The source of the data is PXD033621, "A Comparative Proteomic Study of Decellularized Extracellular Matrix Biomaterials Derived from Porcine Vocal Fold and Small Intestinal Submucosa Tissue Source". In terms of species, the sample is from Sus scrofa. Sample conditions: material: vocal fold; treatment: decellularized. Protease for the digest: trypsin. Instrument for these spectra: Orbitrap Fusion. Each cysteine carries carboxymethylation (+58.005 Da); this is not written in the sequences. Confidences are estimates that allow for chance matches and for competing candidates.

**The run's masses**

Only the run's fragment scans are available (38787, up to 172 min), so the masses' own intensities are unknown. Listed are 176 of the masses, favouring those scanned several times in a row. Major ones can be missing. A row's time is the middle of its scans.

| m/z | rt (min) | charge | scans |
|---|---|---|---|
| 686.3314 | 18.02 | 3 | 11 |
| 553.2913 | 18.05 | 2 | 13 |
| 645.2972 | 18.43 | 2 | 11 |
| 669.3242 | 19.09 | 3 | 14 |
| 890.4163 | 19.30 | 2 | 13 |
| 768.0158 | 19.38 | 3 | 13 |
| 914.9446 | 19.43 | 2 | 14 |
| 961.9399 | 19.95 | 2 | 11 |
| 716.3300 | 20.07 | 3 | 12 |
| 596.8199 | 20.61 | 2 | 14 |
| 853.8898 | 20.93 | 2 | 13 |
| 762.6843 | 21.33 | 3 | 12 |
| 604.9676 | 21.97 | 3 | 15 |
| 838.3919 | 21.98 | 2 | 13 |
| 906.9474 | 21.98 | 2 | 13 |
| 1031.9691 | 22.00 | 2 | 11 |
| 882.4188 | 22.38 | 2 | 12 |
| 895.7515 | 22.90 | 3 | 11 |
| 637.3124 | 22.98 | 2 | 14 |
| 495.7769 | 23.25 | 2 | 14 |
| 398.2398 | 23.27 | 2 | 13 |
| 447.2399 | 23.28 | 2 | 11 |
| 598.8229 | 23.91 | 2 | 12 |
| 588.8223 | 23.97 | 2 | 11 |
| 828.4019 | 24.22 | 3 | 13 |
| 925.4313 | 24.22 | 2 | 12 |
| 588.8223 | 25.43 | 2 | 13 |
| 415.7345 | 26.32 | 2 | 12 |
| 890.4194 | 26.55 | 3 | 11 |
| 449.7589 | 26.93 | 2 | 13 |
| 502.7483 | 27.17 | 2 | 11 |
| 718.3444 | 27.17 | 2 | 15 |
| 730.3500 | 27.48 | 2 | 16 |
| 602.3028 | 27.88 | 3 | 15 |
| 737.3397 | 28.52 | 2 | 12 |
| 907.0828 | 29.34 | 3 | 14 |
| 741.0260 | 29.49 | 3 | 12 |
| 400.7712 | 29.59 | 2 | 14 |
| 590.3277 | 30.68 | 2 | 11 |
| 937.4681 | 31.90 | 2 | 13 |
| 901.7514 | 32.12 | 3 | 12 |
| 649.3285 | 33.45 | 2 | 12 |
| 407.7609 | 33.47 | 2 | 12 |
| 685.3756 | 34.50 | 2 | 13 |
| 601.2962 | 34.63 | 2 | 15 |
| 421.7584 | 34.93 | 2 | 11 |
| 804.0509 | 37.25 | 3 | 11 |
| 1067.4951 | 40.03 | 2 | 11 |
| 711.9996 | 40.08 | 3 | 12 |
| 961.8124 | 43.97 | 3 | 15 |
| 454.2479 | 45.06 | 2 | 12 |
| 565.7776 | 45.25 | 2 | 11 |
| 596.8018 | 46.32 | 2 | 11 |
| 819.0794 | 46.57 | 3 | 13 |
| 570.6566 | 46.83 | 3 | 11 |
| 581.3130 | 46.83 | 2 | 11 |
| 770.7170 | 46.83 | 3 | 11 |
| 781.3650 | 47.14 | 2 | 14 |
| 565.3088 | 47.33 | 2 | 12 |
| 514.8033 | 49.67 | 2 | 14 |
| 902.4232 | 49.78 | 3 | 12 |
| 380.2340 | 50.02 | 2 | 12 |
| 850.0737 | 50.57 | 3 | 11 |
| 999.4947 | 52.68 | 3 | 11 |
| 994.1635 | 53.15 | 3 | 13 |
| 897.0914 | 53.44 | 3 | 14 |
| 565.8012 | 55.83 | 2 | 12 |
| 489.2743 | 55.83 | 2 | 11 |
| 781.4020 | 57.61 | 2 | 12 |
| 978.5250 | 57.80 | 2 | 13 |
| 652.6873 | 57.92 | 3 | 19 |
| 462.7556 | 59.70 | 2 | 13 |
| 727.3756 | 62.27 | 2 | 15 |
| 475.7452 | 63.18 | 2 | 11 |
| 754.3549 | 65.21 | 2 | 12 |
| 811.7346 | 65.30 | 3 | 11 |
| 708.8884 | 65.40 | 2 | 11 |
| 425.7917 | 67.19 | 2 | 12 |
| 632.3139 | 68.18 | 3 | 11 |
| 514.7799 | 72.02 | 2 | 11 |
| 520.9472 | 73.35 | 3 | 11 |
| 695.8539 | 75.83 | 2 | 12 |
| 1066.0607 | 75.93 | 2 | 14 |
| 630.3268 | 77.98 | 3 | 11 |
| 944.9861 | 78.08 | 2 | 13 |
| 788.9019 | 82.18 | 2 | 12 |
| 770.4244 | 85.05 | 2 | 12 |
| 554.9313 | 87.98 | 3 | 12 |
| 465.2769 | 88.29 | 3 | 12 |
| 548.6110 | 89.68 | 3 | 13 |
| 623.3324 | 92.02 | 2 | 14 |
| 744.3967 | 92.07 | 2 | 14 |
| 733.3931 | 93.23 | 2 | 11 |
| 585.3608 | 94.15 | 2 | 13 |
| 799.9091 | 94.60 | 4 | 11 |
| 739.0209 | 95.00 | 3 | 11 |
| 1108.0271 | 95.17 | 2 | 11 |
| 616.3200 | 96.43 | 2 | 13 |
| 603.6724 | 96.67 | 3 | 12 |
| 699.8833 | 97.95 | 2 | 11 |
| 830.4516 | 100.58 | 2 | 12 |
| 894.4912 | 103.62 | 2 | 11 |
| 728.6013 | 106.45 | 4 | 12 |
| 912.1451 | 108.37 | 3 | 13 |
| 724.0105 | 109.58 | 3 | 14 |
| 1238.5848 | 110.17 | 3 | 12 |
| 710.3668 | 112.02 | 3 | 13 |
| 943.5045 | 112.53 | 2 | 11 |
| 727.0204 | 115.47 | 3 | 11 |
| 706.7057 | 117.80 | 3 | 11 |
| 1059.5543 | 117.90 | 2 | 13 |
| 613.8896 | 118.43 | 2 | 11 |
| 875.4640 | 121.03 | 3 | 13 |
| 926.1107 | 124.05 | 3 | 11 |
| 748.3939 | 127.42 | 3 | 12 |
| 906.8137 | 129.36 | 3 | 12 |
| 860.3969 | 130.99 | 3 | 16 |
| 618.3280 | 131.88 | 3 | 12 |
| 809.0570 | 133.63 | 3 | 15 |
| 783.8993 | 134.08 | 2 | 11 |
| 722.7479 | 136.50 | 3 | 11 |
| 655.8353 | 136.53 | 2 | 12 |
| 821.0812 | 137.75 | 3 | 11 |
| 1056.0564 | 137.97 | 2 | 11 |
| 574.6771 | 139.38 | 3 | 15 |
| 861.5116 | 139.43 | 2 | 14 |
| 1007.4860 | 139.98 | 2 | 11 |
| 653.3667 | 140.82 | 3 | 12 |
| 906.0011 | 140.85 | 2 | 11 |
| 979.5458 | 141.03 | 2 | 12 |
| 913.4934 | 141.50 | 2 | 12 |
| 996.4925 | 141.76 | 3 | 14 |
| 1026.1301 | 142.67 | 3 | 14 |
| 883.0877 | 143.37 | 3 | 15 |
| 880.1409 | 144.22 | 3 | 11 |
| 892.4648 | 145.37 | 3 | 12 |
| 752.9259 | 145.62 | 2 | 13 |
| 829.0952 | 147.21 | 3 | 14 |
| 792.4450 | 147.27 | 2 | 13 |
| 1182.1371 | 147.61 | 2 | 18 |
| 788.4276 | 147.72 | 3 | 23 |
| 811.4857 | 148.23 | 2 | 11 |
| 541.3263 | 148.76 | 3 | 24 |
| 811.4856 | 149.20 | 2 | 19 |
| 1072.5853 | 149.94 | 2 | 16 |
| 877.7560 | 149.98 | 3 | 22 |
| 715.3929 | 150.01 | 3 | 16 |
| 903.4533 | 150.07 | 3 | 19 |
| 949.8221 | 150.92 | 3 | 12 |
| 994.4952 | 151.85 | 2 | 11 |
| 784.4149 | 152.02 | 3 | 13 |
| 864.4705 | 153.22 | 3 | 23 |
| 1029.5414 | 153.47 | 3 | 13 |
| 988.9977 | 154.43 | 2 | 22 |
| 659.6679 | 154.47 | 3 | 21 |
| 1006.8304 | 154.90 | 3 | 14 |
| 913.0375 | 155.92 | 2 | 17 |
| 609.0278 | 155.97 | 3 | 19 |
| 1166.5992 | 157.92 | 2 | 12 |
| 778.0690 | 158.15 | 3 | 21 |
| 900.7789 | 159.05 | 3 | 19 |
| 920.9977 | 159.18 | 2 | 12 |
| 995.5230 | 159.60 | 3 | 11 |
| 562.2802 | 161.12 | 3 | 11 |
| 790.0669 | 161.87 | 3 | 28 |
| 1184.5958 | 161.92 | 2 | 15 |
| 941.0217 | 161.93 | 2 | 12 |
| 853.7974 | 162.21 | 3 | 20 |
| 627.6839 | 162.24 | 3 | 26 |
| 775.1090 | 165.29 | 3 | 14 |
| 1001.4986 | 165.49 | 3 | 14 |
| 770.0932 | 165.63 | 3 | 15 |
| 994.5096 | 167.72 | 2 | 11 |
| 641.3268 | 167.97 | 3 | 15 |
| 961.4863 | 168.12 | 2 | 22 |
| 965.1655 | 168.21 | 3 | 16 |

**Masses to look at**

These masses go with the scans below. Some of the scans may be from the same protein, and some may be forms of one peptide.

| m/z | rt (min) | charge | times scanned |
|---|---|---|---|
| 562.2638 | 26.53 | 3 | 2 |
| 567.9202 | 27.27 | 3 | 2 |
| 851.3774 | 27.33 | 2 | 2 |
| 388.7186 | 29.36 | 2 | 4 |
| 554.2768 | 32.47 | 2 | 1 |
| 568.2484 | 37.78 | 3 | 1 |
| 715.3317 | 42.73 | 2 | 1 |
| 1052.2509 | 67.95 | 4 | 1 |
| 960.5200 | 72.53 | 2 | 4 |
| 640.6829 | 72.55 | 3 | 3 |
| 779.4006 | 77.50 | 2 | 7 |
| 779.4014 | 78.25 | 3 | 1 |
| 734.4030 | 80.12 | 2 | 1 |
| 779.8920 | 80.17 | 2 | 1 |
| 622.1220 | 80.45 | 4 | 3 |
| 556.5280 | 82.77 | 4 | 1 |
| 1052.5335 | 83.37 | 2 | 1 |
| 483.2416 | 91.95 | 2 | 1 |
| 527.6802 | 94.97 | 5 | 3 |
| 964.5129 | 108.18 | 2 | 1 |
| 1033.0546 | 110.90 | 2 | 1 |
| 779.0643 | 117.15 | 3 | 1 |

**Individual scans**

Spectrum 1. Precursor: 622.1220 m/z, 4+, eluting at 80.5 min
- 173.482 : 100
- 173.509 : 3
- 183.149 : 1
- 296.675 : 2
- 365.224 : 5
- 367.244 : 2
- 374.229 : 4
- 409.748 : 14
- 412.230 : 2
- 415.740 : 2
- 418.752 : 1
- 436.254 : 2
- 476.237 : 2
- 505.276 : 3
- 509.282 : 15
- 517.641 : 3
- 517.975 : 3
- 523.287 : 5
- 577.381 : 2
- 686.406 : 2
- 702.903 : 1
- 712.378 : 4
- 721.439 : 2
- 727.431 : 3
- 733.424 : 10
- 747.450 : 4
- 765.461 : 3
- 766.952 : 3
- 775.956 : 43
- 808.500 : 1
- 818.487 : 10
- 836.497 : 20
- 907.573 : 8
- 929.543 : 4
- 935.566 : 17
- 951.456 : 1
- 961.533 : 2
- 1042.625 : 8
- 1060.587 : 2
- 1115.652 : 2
Explained peaks: 412.230 -> y3+ +HQK, 509.282 -> y4+ +P, 721.439 -> y6+ +VI, 818.487 -> y7+ +P, 409.748 -> y7++, 1115.652 -> y10+ +SPL, 727.431 -> y13++ +PIQ, 775.956 -> y14++ +P, 517.641 -> y14+++, 367.244 -> b3+ +RPI, 577.381 -> b5+ +PI, 765.461 -> b7+ +ST, 836.497 -> b8+ +A, 418.752 -> b8++, 935.566 -> b9+ +V, 766.952 -> y14-H2O++, 747.450 -> b7-H2O+, 374.229 -> b7-H2O++, 808.500 -> a8+, 907.573 -> a9+, 436.254 -> internal PPIQ, 523.287 -> internal PPIQS, 517.975 -> y14+++ 13C
Proposed peptide: RPIPISTAVPPIQSPLPVIPHQK
ID confidence: 0.99
Source protein: LIM domain binding 3 (A0A8D2C6K9)

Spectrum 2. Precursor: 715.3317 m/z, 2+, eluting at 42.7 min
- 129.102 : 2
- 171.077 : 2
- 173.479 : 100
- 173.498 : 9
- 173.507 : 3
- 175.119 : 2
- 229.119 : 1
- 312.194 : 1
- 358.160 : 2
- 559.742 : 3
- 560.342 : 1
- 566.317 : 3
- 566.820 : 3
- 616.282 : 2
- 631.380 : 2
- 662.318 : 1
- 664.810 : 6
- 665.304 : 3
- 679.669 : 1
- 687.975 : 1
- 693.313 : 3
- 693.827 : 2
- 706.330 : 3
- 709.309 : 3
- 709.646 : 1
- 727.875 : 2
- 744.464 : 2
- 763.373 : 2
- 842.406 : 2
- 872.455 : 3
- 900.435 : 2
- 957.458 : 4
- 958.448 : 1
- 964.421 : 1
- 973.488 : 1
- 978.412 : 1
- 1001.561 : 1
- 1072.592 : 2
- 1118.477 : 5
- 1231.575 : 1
Explained peaks: 175.119 -> y1+ +R, 763.373 -> y6+, 900.435 -> y7+ +H, 957.458 -> y8+ +G, 1118.477 -> y9+ +C, 559.742 -> y9++, 1231.575 -> y10+ +L, 616.282 -> y10++, 664.810 -> y11++ +P, 312.194 -> b3+ +TPL, 706.330 -> parent-H2O++
Proposed peptide: TPLCGHCNSIIR
ID confidence: 0.99
Source protein: LIM domain binding 3 (A0A8D2C6K9)

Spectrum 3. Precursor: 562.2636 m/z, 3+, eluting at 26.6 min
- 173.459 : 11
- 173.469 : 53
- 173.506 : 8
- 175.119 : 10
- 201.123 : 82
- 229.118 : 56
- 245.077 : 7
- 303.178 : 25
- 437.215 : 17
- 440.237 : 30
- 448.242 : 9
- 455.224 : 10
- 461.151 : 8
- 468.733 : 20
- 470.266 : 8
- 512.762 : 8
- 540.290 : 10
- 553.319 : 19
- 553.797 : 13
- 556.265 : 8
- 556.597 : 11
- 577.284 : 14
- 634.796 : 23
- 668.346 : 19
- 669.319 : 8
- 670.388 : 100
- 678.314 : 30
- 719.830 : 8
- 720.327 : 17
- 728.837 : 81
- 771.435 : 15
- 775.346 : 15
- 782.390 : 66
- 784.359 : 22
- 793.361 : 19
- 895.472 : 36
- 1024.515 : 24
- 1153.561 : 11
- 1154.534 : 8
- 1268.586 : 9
Explained peaks: 175.119 -> y1+ +R, 303.178 -> y2+ +Q, 440.237 -> y3+ +H, 553.319 -> y4+ +L, 668.346 -> y5+ +D, 782.390 -> y6+ +N, 895.472 -> y7+ +I, 448.242 -> y7++, 1024.515 -> y8+ +E, 512.762 -> y8++, 1153.561 -> y9+ +E, 577.284 -> y9++, 1268.586 -> y10+ +D, 634.796 -> y10++, 678.314 -> y11++ +S, 728.837 -> y12++ +T, 793.361 -> y13++ +E, 229.118 -> b2+ +VE, 719.830 -> y12-H2O++, 720.327 -> y12-NH3++, 784.359 -> y13-H2O++, 201.123 -> a2+, 556.265 -> parent-H2O+++, 245.077 -> internal DE, 461.151 -> internal SDEE, 556.597 -> parent-H2O+++ 13C
Proposed peptide: VETSDEEINDLHQR
ID confidence: 0.99
Source protein: Epoxide hydrolase 1 (EPHX1, P79381)

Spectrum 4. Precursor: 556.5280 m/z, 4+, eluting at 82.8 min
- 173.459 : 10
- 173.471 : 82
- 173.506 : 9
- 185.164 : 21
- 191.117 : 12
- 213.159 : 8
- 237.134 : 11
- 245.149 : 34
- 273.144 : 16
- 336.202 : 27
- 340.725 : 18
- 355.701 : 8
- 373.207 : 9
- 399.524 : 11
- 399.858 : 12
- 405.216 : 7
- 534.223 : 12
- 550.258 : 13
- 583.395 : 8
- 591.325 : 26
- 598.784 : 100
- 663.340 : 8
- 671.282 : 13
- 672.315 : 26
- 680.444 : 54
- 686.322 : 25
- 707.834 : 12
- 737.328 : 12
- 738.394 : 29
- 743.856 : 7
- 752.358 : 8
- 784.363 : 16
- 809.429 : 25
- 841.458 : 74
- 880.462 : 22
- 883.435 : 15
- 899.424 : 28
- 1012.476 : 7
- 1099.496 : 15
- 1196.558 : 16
Explained peaks: 373.207 -> y3+ +PEK, 534.223 -> y4+ +C, 671.282 -> y5+ +H, 784.363 -> y6+ +L, 883.435 -> y7+ +V, 1012.476 -> y8+ +E, 1099.496 -> y9+ +S, 550.258 -> y9++, 1196.558 -> y10+ +P, 598.784 -> y10++, 399.524 -> y10+++, 672.315 -> y11++ +F, 707.834 -> y12++ +A, 237.134 -> b2+ +VH, 336.202 -> b3+ +V, 591.325 -> b6+ +PTG, 738.394 -> b7+ +F, 809.429 -> b8+ +A, 405.216 -> b8++, 880.462 -> b9+ +A, 185.164 -> internal VL-CO, 213.159 -> internal VL, 663.340 -> internal PSEVLH, 399.858 -> y10+++ 13C
Proposed peptide: VHVPTGFAAFPSEVLHCPEK
ID confidence: 0.99
Source protein: Epoxide hydrolase 1 (EPHX1, P79381)

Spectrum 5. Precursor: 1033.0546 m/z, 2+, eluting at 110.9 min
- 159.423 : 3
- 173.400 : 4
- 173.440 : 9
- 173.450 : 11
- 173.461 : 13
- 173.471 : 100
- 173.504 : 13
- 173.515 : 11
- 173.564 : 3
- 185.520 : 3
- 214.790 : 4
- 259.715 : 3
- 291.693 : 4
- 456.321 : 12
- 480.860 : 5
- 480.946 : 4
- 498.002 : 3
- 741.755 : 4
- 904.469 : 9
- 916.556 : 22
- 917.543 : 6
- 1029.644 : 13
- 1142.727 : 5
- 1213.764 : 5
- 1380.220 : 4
Explained peaks: 456.321 -> y4+, 916.556 -> y8+, 1029.644 -> y9+ +I, 1142.727 -> y10+ +I, 1213.764 -> y11+ +A
Proposed peptide: FVQSCTQAIIPSYIPLVK
ID confidence: 0.90
Source protein: Oxygen-dependent coproporphyrinogen-III oxidase, mitochondrial (A0A4X1UPP9)

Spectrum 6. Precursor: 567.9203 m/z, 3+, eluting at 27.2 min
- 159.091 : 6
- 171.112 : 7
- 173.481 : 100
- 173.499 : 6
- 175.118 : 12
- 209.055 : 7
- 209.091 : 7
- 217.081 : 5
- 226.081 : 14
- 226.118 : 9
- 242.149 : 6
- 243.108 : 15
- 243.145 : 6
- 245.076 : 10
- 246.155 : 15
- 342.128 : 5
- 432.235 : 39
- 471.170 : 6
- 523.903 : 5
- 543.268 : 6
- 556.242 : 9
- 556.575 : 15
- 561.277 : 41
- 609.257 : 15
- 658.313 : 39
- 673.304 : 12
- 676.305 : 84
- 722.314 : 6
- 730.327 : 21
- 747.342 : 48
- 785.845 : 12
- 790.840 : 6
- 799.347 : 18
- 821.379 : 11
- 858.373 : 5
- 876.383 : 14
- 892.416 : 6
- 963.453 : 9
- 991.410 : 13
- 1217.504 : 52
Explained peaks: 175.118 -> y1+ +R, 246.155 -> y2+ +A, 432.235 -> y3+ +W, 561.277 -> y4+ +E, 676.305 -> y5+ +D, 747.342 -> y6+ +A, 876.383 -> y7+ +E, 991.410 -> y8+ +D, 1217.504 -> y10+ +PE, 609.257 -> y10++, 673.304 -> y11++ +K, 730.327 -> y12++ +N, 243.108 -> b2+ +NQ, 543.268 -> y4-H2O+, 858.373 -> y7-H2O+, 785.845 -> y13-NH3++, 226.081 -> b2-NH3+, 217.081 -> internal ED-CO, 243.145 -> internal NK, 245.076 -> internal ED, 342.128 -> internal PED, 471.170 -> internal PEDE, 159.091 -> immonium W
Proposed peptide: NQNKPEDEADEWAR
ID confidence: 0.99
Source protein: LIM domain binding 3 (A0A8D2C6K9)
Looks chimeric with: VAAAYPGDVDR (2+), giving 171.112 -> b2+, 242.149 -> b3+, 658.313 -> y6+, 821.379 -> y7+, 892.416 -> y8+, 963.453 -> y9+

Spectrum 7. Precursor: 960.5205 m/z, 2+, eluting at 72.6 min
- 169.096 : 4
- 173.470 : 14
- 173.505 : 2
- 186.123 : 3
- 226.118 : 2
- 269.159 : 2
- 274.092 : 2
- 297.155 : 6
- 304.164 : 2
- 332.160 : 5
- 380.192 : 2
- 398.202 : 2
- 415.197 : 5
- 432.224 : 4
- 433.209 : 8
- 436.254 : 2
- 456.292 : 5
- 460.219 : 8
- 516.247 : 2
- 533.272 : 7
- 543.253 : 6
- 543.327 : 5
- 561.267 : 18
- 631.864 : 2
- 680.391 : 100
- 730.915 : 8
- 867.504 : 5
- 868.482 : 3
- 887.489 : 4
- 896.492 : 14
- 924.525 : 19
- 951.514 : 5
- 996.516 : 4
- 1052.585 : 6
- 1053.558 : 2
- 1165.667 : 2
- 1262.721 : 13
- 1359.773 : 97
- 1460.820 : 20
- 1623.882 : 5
Explained peaks: 456.292 -> y4+, 543.327 -> y5+ +S, 867.504 -> y8+ +PQV, 924.525 -> y9+ +G, 1052.585 -> y10+ +Q, 1165.667 -> y11+ +L, 1262.721 -> y12+ +P, 631.864 -> y12++, 1359.773 -> y13+ +P, 680.391 -> y13++, 1460.820 -> y14+ +T, 730.915 -> y14++, 1623.882 -> y15+ +Y, 896.492 -> y17++ +PA, 226.118 -> b3+ +GAP, 297.155 -> b4+ +A, 460.219 -> b5+ +Y, 561.267 -> b6+ +T, 996.516 -> b10+, 887.489 -> y17-H2O++, 543.253 -> b6-H2O+, 269.159 -> a4+, 432.224 -> a5+, 533.272 -> a6+, 951.514 -> parent-H2O++, 169.096 -> internal AP, 332.160 -> internal PAY, 433.209 -> internal PAYT, 436.254 -> internal PPLQ
Proposed peptide: GAPAYTPPLQGPQVSPLAR
ID confidence: 0.99
Source protein: LIM domain binding 3 (A0A8D2C6K9)

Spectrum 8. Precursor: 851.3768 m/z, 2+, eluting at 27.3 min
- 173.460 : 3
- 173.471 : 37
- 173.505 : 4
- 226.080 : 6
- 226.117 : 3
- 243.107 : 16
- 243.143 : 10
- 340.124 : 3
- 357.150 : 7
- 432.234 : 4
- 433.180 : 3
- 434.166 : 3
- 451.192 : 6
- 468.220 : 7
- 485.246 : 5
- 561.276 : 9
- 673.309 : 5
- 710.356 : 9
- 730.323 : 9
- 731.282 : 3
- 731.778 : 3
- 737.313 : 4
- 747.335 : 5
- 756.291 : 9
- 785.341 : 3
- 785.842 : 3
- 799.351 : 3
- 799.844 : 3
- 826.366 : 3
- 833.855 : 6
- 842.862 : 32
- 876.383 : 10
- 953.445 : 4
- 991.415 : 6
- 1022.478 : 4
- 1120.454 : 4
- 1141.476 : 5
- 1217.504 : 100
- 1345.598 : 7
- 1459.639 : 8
The same neutral mass as scan 6, at another charge and at about the same time. The peaks in common include scan 6's y3+, y4+, y6+, y7+, y8+, y10+, y11++ and y12++.
Explained peaks: 432.234 -> y3+ +WAR, 561.276 -> y4+ +E, 747.335 -> y6+ +AD, 876.383 -> y7+ +E, 991.415 -> y8+ +D, 1120.454 -> y9+ +E, 1217.504 -> y10+ +P, 1345.598 -> y11+ +K, 673.309 -> y11++, 1459.639 -> y12+ +N, 730.323 -> y12++, 243.107 -> b2+ +NQ, 357.150 -> b3+ +N, 485.246 -> b4+ +K, 826.366 -> b7+ +PED, 1141.476 -> b10+ +EAD, 785.341 -> y13-H2O++, 785.842 -> y13-NH3++, 226.080 -> b2-NH3+, 340.124 -> b3-NH3+, 468.220 -> b4-NH3+, 842.862 -> parent-NH3++, 243.143 -> internal NK
Proposed peptide: NQNKPEDEADEWAR
ID confidence: 0.99
Source protein: LIM domain binding 3 (A0A8D2C6K9)

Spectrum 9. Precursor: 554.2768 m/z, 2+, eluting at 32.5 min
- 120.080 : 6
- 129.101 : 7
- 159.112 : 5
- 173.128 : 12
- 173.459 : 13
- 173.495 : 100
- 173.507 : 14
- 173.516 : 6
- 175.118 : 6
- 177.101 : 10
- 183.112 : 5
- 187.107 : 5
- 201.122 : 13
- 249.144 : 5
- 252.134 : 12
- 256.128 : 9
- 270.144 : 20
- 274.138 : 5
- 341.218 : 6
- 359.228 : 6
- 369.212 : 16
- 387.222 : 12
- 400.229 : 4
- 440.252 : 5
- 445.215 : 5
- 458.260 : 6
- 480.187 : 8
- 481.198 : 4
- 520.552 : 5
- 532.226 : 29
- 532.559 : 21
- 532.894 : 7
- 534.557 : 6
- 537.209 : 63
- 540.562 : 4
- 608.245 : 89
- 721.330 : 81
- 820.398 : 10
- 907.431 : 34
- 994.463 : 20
Explained peaks: 175.118 -> y1+ +R, 480.187 -> y4+ +GSC, 537.209 -> y5+ +G, 608.245 -> y6+ +A, 721.330 -> y7+ +L, 820.398 -> y8+ +V, 907.431 -> y9+ +S, 994.463 -> y10+ +S, 201.122 -> b2+ +IS, 387.222 -> b4+ +SV, 445.215 -> y9-H2O++, 183.112 -> b2-H2O+, 270.144 -> b3-H2O+, 369.212 -> b4-H2O+, 173.128 -> a2+, 359.228 -> a4+, 159.112 -> internal SV-CO, 187.107 -> internal SV, 256.128 -> internal SSV-H2O, 274.138 -> internal SSV, 341.218 -> internal VLAG
Proposed peptide: ISSVLAGGSCR
ID confidence: 0.99
Source protein: Keratin, type I cytoskeletal 14 (KRT14, P02533, Homo sapiens) (or a close relative), a common contaminant

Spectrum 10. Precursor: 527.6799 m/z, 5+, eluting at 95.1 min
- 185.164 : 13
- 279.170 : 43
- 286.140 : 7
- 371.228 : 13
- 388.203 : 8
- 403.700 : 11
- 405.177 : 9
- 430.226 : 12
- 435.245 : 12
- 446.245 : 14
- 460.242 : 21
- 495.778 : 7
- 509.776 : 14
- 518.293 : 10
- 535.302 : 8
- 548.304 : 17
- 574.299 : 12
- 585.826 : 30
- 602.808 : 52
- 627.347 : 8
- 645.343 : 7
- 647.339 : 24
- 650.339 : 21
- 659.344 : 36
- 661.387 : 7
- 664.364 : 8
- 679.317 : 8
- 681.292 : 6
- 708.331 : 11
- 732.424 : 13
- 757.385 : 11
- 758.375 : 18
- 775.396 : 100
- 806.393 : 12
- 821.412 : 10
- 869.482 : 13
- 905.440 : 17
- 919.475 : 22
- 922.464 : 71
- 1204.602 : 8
Explained peaks: 548.304 -> y5+, 661.387 -> y6+ +I, 732.424 -> y7+ +A, 869.482 -> y8+ +H, 435.245 -> y8++, 535.302 -> y10++ +TV, 585.826 -> y11++ +T, 806.393 -> b7+, 403.700 -> b7++, 919.475 -> b8+ +I, 460.242 -> b8++, 509.776 -> b9++ +V, 574.299 -> b10++ +E, 1204.602 -> b11+ +G, 602.808 -> b11++, 659.344 -> b12++ +L, 430.226 -> y4-NH3+, 650.339 -> b12-H2O++, 185.164 -> a2+, 286.140 -> internal VEG
Proposed peptide: VIHDHFGIVEGLM(ox)TTVHAITATQK
ID confidence: 0.99
Source protein: Glyceraldehyde-3-phosphate dehydrogenase (GAPDH, P00355)

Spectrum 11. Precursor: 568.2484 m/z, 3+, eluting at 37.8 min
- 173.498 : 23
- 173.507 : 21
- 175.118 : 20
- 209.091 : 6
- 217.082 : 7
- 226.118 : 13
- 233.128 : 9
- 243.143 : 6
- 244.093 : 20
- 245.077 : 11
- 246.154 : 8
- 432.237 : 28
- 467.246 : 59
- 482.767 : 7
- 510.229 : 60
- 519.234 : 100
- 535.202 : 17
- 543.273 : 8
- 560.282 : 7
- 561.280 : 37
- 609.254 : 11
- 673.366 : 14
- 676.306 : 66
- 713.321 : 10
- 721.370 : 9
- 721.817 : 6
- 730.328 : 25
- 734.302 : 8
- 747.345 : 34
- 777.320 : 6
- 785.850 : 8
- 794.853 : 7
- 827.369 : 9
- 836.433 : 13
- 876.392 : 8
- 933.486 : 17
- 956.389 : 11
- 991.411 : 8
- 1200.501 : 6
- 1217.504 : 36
Against scan 6, this peptide measures about 0.98 Da heavier. Shared peaks include scan 6's y4+, y5+, y6+, y7+, y8+, y10+, y10++ and y12++. Shifted by that mass: that scan's b2+ to 244.093.
Explained peaks: 175.118 -> y1+ +R, 246.154 -> y2+ +A, 432.237 -> y3+ +W, 561.280 -> y4+ +E, 676.306 -> y5+ +D, 747.345 -> y6+ +A, 876.392 -> y7+ +E, 991.411 -> y8+ +D, 1217.504 -> y10+ +PE, 609.254 -> y10++, 730.328 -> y12++ +NK, 244.093 -> b2+ +N(deam)Q, 827.369 -> b7+, 956.389 -> b8+ +E, 543.273 -> y4-H2O+, 1200.501 -> y10-NH3+, 721.817 -> y12-NH3++, 785.850 -> y13-NH3++, 217.082 -> internal ED-CO, 243.143 -> internal NK, 245.077 -> internal ED
Proposed peptide: N(deam)QNKPEDEADEWAR
ID confidence: 0.65
Not ruled out: NQ(deam)NKPEDEADEWAR, 0.35
Source protein: LIM domain binding 3 (A0A8D2C6K9)

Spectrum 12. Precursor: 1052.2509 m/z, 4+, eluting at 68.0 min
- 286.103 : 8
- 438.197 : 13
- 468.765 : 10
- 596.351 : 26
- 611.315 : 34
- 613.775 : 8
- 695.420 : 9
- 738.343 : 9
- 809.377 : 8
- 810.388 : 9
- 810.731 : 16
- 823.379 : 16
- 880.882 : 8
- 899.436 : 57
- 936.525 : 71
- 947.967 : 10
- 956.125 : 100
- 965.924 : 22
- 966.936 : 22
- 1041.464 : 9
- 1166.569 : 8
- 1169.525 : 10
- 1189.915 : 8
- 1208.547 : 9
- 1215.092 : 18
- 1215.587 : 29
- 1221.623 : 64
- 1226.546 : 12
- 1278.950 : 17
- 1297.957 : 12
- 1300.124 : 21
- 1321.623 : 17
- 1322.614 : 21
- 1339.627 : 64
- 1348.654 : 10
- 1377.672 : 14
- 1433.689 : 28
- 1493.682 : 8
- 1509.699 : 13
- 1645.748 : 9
Explained peaks: -
Proposed peptide: unassigned

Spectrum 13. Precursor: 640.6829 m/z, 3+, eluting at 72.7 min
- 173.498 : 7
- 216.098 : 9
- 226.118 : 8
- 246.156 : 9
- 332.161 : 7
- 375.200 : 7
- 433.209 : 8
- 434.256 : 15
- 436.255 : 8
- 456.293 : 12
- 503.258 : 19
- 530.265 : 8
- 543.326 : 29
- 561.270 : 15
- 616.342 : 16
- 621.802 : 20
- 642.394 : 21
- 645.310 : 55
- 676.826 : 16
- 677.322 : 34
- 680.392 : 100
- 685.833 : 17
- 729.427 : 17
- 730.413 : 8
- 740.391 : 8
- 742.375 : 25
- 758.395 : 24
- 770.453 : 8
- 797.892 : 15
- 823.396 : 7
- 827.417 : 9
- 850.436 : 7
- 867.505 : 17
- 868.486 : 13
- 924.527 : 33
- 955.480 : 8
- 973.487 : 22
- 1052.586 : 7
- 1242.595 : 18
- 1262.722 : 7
Same neutral mass as scan 7, in a different charge state and at about the same time. Recurring here: that scan's b6+, y4+, y5+, y8+, y9+, y10+, y12+ and y13++.
Explained peaks: 246.156 -> y2+ +AR, 456.293 -> y4+ +PL, 543.326 -> y5+ +S, 642.394 -> y6+ +V, 770.453 -> y7+ +Q, 867.505 -> y8+ +P, 434.256 -> y8++, 924.527 -> y9+ +G, 1052.586 -> y10+ +Q, 1262.722 -> y12+ +PL, 680.392 -> y13++ +P, 226.118 -> b3+ +GAP, 561.270 -> b6+ +AYT, 332.161 -> internal PAY, 433.209 -> internal PAYT, 436.255 -> internal PPLQ, 530.265 -> internal PAYTP
Proposed peptide: GAPAYTPPLQGPQVSPLAR
ID confidence: 0.99
Source protein: LIM domain binding 3 (A0A8D2C6K9)

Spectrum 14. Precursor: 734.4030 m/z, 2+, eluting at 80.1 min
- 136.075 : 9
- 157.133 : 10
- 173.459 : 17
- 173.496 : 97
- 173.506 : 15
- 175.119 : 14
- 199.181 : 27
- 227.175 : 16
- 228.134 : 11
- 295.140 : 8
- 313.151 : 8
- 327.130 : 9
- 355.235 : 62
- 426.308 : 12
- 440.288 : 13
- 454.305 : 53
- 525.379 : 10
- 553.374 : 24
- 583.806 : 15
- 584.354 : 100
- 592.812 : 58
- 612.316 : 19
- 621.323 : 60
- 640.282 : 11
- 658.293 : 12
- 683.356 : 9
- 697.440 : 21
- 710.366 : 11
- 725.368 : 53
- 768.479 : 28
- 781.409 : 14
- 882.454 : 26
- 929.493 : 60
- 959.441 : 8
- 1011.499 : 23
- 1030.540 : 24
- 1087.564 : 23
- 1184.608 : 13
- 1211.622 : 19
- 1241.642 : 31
Explained peaks: 175.119 -> y1+ +R, 584.354 -> y5+, 697.440 -> y6+ +L, 768.479 -> y7+ +A, 929.493 -> y8+ +C, 1030.540 -> y9+ +T, 1087.564 -> y10+ +G, 1184.608 -> y11+ +P, 592.812 -> y11++, 1241.642 -> y12+ +G, 621.323 -> y12++, 227.175 -> b2+ +LL, 583.806 -> y11-H2O++, 612.316 -> y12-H2O++, 199.181 -> a2+, 313.151 -> internal GPGT
Proposed peptide: LLGPGTCALPLAQR
ID confidence: 0.99
Source protein: Latent-transforming growth factor beta-binding protein 2 (LTBP2, A0A8D0YVI7)
Looks chimeric with: QQSLETAMSFVAR (2+), giving 710.366 -> y6+, 781.409 -> y7+, 882.454 -> y8+, 1011.499 -> y9+, 1211.622 -> y11+

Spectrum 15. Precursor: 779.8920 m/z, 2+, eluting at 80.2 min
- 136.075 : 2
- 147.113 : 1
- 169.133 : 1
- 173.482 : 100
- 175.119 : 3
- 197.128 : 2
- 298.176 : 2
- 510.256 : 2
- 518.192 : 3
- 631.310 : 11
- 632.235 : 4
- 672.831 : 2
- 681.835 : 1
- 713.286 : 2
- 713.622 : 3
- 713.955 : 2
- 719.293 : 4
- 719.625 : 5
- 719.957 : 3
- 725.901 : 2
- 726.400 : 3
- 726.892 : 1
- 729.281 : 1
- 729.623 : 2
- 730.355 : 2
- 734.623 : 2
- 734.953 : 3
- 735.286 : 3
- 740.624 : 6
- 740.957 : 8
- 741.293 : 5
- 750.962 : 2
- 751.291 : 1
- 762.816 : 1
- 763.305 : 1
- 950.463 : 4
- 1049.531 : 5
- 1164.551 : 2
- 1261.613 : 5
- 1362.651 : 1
Explained peaks: 175.119 -> y1+ +R, 950.463 -> y8+, 1049.531 -> y9+ +V, 1164.551 -> y10+ +D, 1261.613 -> y11+ +P, 631.310 -> y11++, 1362.651 -> y12+ +T, 681.835 -> y12++, 730.355 -> y13++ +P, 197.128 -> b2+ +VP, 298.176 -> b3+ +T, 510.256 -> b5+ +PD, 672.831 -> y12-H2O++, 169.133 -> a2+
Proposed peptide: VPTPDVSVVDLTCR
ID confidence: 0.99
Source protein: Glyceraldehyde-3-phosphate dehydrogenase (GAPDH, P00355) (or a close relative)

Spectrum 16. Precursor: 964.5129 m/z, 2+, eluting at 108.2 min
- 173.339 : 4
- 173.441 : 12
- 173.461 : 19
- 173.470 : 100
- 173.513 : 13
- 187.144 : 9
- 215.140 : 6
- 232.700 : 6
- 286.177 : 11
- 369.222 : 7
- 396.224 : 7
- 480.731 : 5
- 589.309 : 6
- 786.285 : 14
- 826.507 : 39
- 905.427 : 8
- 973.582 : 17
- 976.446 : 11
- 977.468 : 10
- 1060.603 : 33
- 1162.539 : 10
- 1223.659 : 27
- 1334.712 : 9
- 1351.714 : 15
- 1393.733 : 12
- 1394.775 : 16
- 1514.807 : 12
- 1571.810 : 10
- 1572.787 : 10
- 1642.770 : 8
Explained peaks: 826.507 -> y8+, 973.582 -> y9+ +F, 1060.603 -> y10+ +S, 1223.659 -> y11+ +Y, 1351.714 -> y12+ +Q, 1514.807 -> y13+ +Y, 1571.810 -> y14+ +G, 215.140 -> b2+ +TL, 286.177 -> b3+ +A, 1334.712 -> y12-NH3+, 396.224 -> b5-H2O+, 187.144 -> a2+
Proposed peptide: TLAAGYQYSFPELGVALK
ID confidence: 0.99
Source protein: Epimerase family protein SDR39U1 (A0A4X1STU7)

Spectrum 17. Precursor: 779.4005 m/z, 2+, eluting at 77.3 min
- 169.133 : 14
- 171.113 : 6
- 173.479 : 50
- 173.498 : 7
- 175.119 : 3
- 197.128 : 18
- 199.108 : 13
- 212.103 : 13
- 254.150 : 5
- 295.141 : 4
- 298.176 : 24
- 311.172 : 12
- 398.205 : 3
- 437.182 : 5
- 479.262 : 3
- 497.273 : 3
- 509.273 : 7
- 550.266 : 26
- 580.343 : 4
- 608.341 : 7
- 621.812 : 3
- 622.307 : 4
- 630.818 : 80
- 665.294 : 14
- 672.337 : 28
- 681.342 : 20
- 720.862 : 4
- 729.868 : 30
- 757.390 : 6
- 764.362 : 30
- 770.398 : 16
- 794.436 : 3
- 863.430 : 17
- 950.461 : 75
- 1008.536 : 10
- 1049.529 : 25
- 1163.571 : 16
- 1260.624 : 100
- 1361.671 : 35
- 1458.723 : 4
Explained peaks: 175.119 -> y1+ +R, 437.182 -> y3+ +TC, 550.266 -> y4+ +L, 665.294 -> y5+ +D, 764.362 -> y6+ +V, 863.430 -> y7+ +V, 950.461 -> y8+ +S, 1049.529 -> y9+ +V, 1163.571 -> y10+ +N, 1260.624 -> y11+ +P, 630.818 -> y11++, 1361.671 -> y12+ +T, 681.342 -> y12++, 1458.723 -> y13+ +P, 729.868 -> y13++, 197.128 -> b2+ +VP, 298.176 -> b3+ +T, 509.273 -> b5+ +PN, 608.341 -> b6+ +V, 794.436 -> b8+ +SV, 1008.536 -> b10+ +VD, 621.812 -> y11-H2O++, 622.307 -> y11-NH3++, 672.337 -> y12-H2O++, 720.862 -> y13-H2O++, 169.133 -> a2+, 580.343 -> a6+, 770.398 -> parent-H2O++, 171.113 -> internal PT-CO, 199.108 -> internal PT, 212.103 -> internal PN, 311.172 -> internal PNV, 398.205 -> internal PNVS, 497.273 -> internal PNVSV
Proposed peptide: VPTPNVSVVDLTCR
ID confidence: 0.99
Source protein: Glyceraldehyde-3-phosphate dehydrogenase (GAPDH, P00355)

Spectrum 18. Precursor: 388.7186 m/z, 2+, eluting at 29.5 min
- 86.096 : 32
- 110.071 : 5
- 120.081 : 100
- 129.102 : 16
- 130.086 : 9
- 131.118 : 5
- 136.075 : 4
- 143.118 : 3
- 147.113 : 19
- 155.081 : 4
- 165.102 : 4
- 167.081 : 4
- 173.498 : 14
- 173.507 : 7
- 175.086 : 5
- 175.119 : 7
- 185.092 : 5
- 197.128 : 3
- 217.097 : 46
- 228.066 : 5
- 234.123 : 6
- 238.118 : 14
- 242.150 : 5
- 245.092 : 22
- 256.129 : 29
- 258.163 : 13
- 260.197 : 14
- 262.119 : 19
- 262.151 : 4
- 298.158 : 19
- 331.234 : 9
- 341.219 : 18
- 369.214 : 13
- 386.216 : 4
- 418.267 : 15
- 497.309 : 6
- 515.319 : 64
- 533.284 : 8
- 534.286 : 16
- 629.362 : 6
Explained peaks: 147.113 -> y1+ +K, 260.197 -> y2+ +L, 331.234 -> y3+ +A, 418.267 -> y4+ +S, 515.319 -> y5+ +P, 258.163 -> y5++, 629.362 -> y6+ +N, 262.119 -> b2+ +FN, 129.102 -> y1-H2O+, 130.086 -> y1-NH3+, 497.309 -> y5-H2O+, 245.092 -> b2-NH3+, 234.123 -> a2+, 167.081 -> internal PS-H2O, 185.092 -> internal PS, 238.118 -> internal PSA-H2O, 256.129 -> internal PSA, 369.214 -> internal PSAL, 86.096 -> immonium L/I, 120.081 -> immonium F
Proposed peptide: FNPSALK
ID confidence: 0.99
Source protein: LIM domain binding 3 (A0A8D2C6K9)

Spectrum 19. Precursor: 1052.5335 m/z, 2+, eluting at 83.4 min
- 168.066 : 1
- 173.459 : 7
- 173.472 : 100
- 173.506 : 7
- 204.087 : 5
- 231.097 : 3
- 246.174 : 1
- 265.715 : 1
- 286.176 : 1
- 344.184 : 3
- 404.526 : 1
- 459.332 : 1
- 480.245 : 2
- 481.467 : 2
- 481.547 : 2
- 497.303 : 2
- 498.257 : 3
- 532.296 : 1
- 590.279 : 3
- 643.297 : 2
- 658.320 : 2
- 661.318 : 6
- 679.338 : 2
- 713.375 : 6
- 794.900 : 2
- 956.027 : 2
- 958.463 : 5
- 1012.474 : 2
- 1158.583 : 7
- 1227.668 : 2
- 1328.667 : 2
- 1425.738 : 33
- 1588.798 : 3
Explained peaks: 497.303 -> y5+, 658.320 -> y6+ +C, 958.463 -> y9+ +SNV, 1158.583 -> y11+ +TV, 1328.667 -> y13+ +GI, 1425.738 -> y14+ +P, 713.375 -> y14++, 1588.798 -> y15+ +Y, 794.900 -> y15++, 231.097 -> b2+ +TE, 344.184 -> b3+ +L, 679.338 -> b6+ +ATY, 498.257 -> b5-H2O+, 661.318 -> b6-H2O+, 286.176 -> internal LAT
Proposed peptide: TELATYPGITVSNVCPGPVK
ID confidence: 0.90
Source protein: Dehydrogenase/reductase 7 (DHRS7, A0A4X1W7G7)

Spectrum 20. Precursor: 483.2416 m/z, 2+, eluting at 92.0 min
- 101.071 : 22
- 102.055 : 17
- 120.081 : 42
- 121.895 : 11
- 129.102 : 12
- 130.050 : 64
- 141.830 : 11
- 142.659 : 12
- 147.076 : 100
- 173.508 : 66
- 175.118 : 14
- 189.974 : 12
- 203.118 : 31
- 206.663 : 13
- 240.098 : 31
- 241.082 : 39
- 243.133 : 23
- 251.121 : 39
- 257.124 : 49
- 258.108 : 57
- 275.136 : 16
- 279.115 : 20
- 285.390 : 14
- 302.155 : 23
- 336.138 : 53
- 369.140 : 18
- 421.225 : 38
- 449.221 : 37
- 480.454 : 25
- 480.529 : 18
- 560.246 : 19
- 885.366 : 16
Explained peaks: 147.076 -> y1+ +Q, 275.136 -> y2+ +Q, 279.115 -> b2+ +FM, 336.138 -> b3+ +G, 449.221 -> b4+ +L, 130.050 -> y1-NH3+, 257.124 -> y2-H2O+, 258.108 -> y2-NH3+, 251.121 -> a2+, 421.225 -> a4+, 243.133 -> internal LE, 302.155 -> internal MGL, 101.071 -> immonium Q, 102.055 -> immonium E, 120.081 -> immonium F
Proposed peptide: FMGLLEQQ
ID confidence: 0.99
Source protein: Epoxide hydrolase 1 (EPHX1, P79381)

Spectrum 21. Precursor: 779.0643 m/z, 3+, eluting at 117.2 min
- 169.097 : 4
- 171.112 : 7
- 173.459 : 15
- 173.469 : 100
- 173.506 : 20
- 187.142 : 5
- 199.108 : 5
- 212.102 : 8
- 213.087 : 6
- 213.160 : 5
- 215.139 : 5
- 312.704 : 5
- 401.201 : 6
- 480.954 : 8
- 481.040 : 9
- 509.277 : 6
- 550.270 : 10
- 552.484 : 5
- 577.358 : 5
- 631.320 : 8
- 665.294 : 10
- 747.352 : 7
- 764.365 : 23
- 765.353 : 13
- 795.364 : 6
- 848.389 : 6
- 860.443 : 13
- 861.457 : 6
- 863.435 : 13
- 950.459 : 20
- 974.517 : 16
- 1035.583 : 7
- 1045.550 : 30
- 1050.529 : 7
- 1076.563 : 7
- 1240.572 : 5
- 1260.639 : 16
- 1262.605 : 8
Explained peaks: 550.270 -> y4+, 665.294 -> y5+ +D, 764.365 -> y6+ +V, 863.435 -> y7+ +V, 950.459 -> y8+ +S, 631.320 -> y11++ +PDV, 215.139 -> b2+ +LT, 747.352 -> y6-NH3+, 187.142 -> a2+
Proposed peptide: LTGMAFRVPTPDVSVVDLTCR
ID confidence: 0.90
Source protein: Glyceraldehyde-3-phosphate dehydrogenase (GAPDH, P00355) (or a close relative)

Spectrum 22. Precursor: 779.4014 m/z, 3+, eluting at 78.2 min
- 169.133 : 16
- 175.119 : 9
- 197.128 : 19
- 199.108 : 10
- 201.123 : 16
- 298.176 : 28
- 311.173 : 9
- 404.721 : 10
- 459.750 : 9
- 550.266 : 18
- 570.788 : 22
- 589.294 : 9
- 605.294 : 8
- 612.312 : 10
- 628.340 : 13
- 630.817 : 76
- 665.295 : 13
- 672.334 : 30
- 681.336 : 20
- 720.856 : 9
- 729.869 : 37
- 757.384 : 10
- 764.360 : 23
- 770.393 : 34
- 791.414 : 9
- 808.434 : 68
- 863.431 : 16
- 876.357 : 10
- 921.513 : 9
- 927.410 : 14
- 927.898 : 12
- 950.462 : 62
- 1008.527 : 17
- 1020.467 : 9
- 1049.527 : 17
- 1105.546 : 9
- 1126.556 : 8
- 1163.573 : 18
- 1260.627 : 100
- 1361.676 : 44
Explained peaks: 175.119 -> y1+ +R, 550.266 -> y4+ +LTC, 665.295 -> y5+ +D, 764.360 -> y6+ +V, 863.431 -> y7+ +V, 950.462 -> y8+ +S, 1049.527 -> y9+ +V, 1163.573 -> y10+ +N, 1260.627 -> y11+ +P, 630.817 -> y11++, 1361.676 -> y12+ +T, 681.336 -> y12++, 729.869 -> y13++ +P, 672.334 -> y12-H2O++, 720.856 -> y13-H2O++, 770.393 -> y14-H2O++, 197.128 -> b2-H2O+, 199.108 -> internal PT, 298.176 -> internal VPT, 311.173 -> internal PNV
Proposed peptide: LTGMAFRVPTPNVSVVDLTCR isolated at M+2
ID confidence: 0.99
Source protein: Glyceraldehyde-3-phosphate dehydrogenase (GAPDH, P00355)

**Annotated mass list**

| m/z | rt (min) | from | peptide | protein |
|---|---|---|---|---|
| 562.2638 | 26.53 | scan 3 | VETSDEEINDLHQR | EPHX1 |
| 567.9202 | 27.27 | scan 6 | NQNKPEDEADEWAR | LIM domain binding 3 (A0A8D2C6K9) |
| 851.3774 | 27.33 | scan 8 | NQNKPEDEADEWAR | LIM domain binding 3 (A0A8D2C6K9) |
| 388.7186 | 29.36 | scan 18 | FNPSALK | LIM domain binding 3 (A0A8D2C6K9) |
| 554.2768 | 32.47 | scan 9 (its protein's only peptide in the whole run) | ISSVLAGGSCR | KRT14 of Homo sapiens (or a close relative), a contaminant (rests on one peptide) |
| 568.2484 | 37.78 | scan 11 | N(deam)QNKPEDEADEWAR (site uncertain) | LIM domain binding 3 (A0A8D2C6K9) |
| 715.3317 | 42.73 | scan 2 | TPLCGHCNSIIR | LIM domain binding 3 (A0A8D2C6K9) |
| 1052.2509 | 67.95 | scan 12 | unknown | - |
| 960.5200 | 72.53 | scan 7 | GAPAYTPPLQGPQVSPLAR | LIM domain binding 3 (A0A8D2C6K9) |
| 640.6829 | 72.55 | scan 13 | GAPAYTPPLQGPQVSPLAR | LIM domain binding 3 (A0A8D2C6K9) |
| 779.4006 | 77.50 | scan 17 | VPTPNVSVVDLTCR | GAPDH |
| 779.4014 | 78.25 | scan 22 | LTGMAFRVPTPNVSVVDLTCR isolated at M+2 | GAPDH |
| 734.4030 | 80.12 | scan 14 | LLGPGTCALPLAQR | LTBP2 |
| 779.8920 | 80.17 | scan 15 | VPTPDVSVVDLTCR | GAPDH (or a close relative) |
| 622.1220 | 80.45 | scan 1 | RPIPISTAVPPIQSPLPVIPHQK | LIM domain binding 3 (A0A8D2C6K9) |
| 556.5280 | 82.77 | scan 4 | VHVPTGFAAFPSEVLHCPEK | EPHX1 |
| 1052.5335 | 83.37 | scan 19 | TELATYPGITVSNVCPGPVK | DHRS7 |
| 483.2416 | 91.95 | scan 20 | FMGLLEQQ | EPHX1 |
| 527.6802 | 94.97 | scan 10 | VIHDHFGIVEGLM(ox)TTVHAITATQK | GAPDH |
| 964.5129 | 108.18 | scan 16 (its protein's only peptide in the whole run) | TLAAGYQYSFPELGVALK | Epimerase family protein SDR39U1 (A0A4X1STU7) (rests on one peptide) |
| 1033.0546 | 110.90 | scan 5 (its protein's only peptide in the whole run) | FVQSCTQAIIPSYIPLVK | Oxygen-dependent coproporphyrinogen-III oxidase, mitochondrial (A0A4X1UPP9) (rests on one peptide) |
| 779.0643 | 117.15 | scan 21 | LTGMAFRVPTPDVSVVDLTCR | GAPDH (or a close relative) |

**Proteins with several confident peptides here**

- Scans 1, 2, 6, 7, 8, 11, 13 and 18: 5 peptides of LIM domain binding 3 (A0A8D2C6K9). These scans cover residues 85-107, 122-128, 210-223, 461-479 and 494-505 of its 673 residues.
- Scans 3, 4 and 20: 3 peptides of Epoxide hydrolase 1 (EPHX1, P79381). These scans cover residues 53-66, 391-410 and 447-454 of its 454 residues.
- Scans 10, 15, 17, 21 and 22: 5 peptides of Glyceraldehyde-3-phosphate dehydrogenase (GAPDH, P00355). These scans cover residues 161-184 and 226-246 of its 333 residues. 2 of the peptides could also come from a close relative.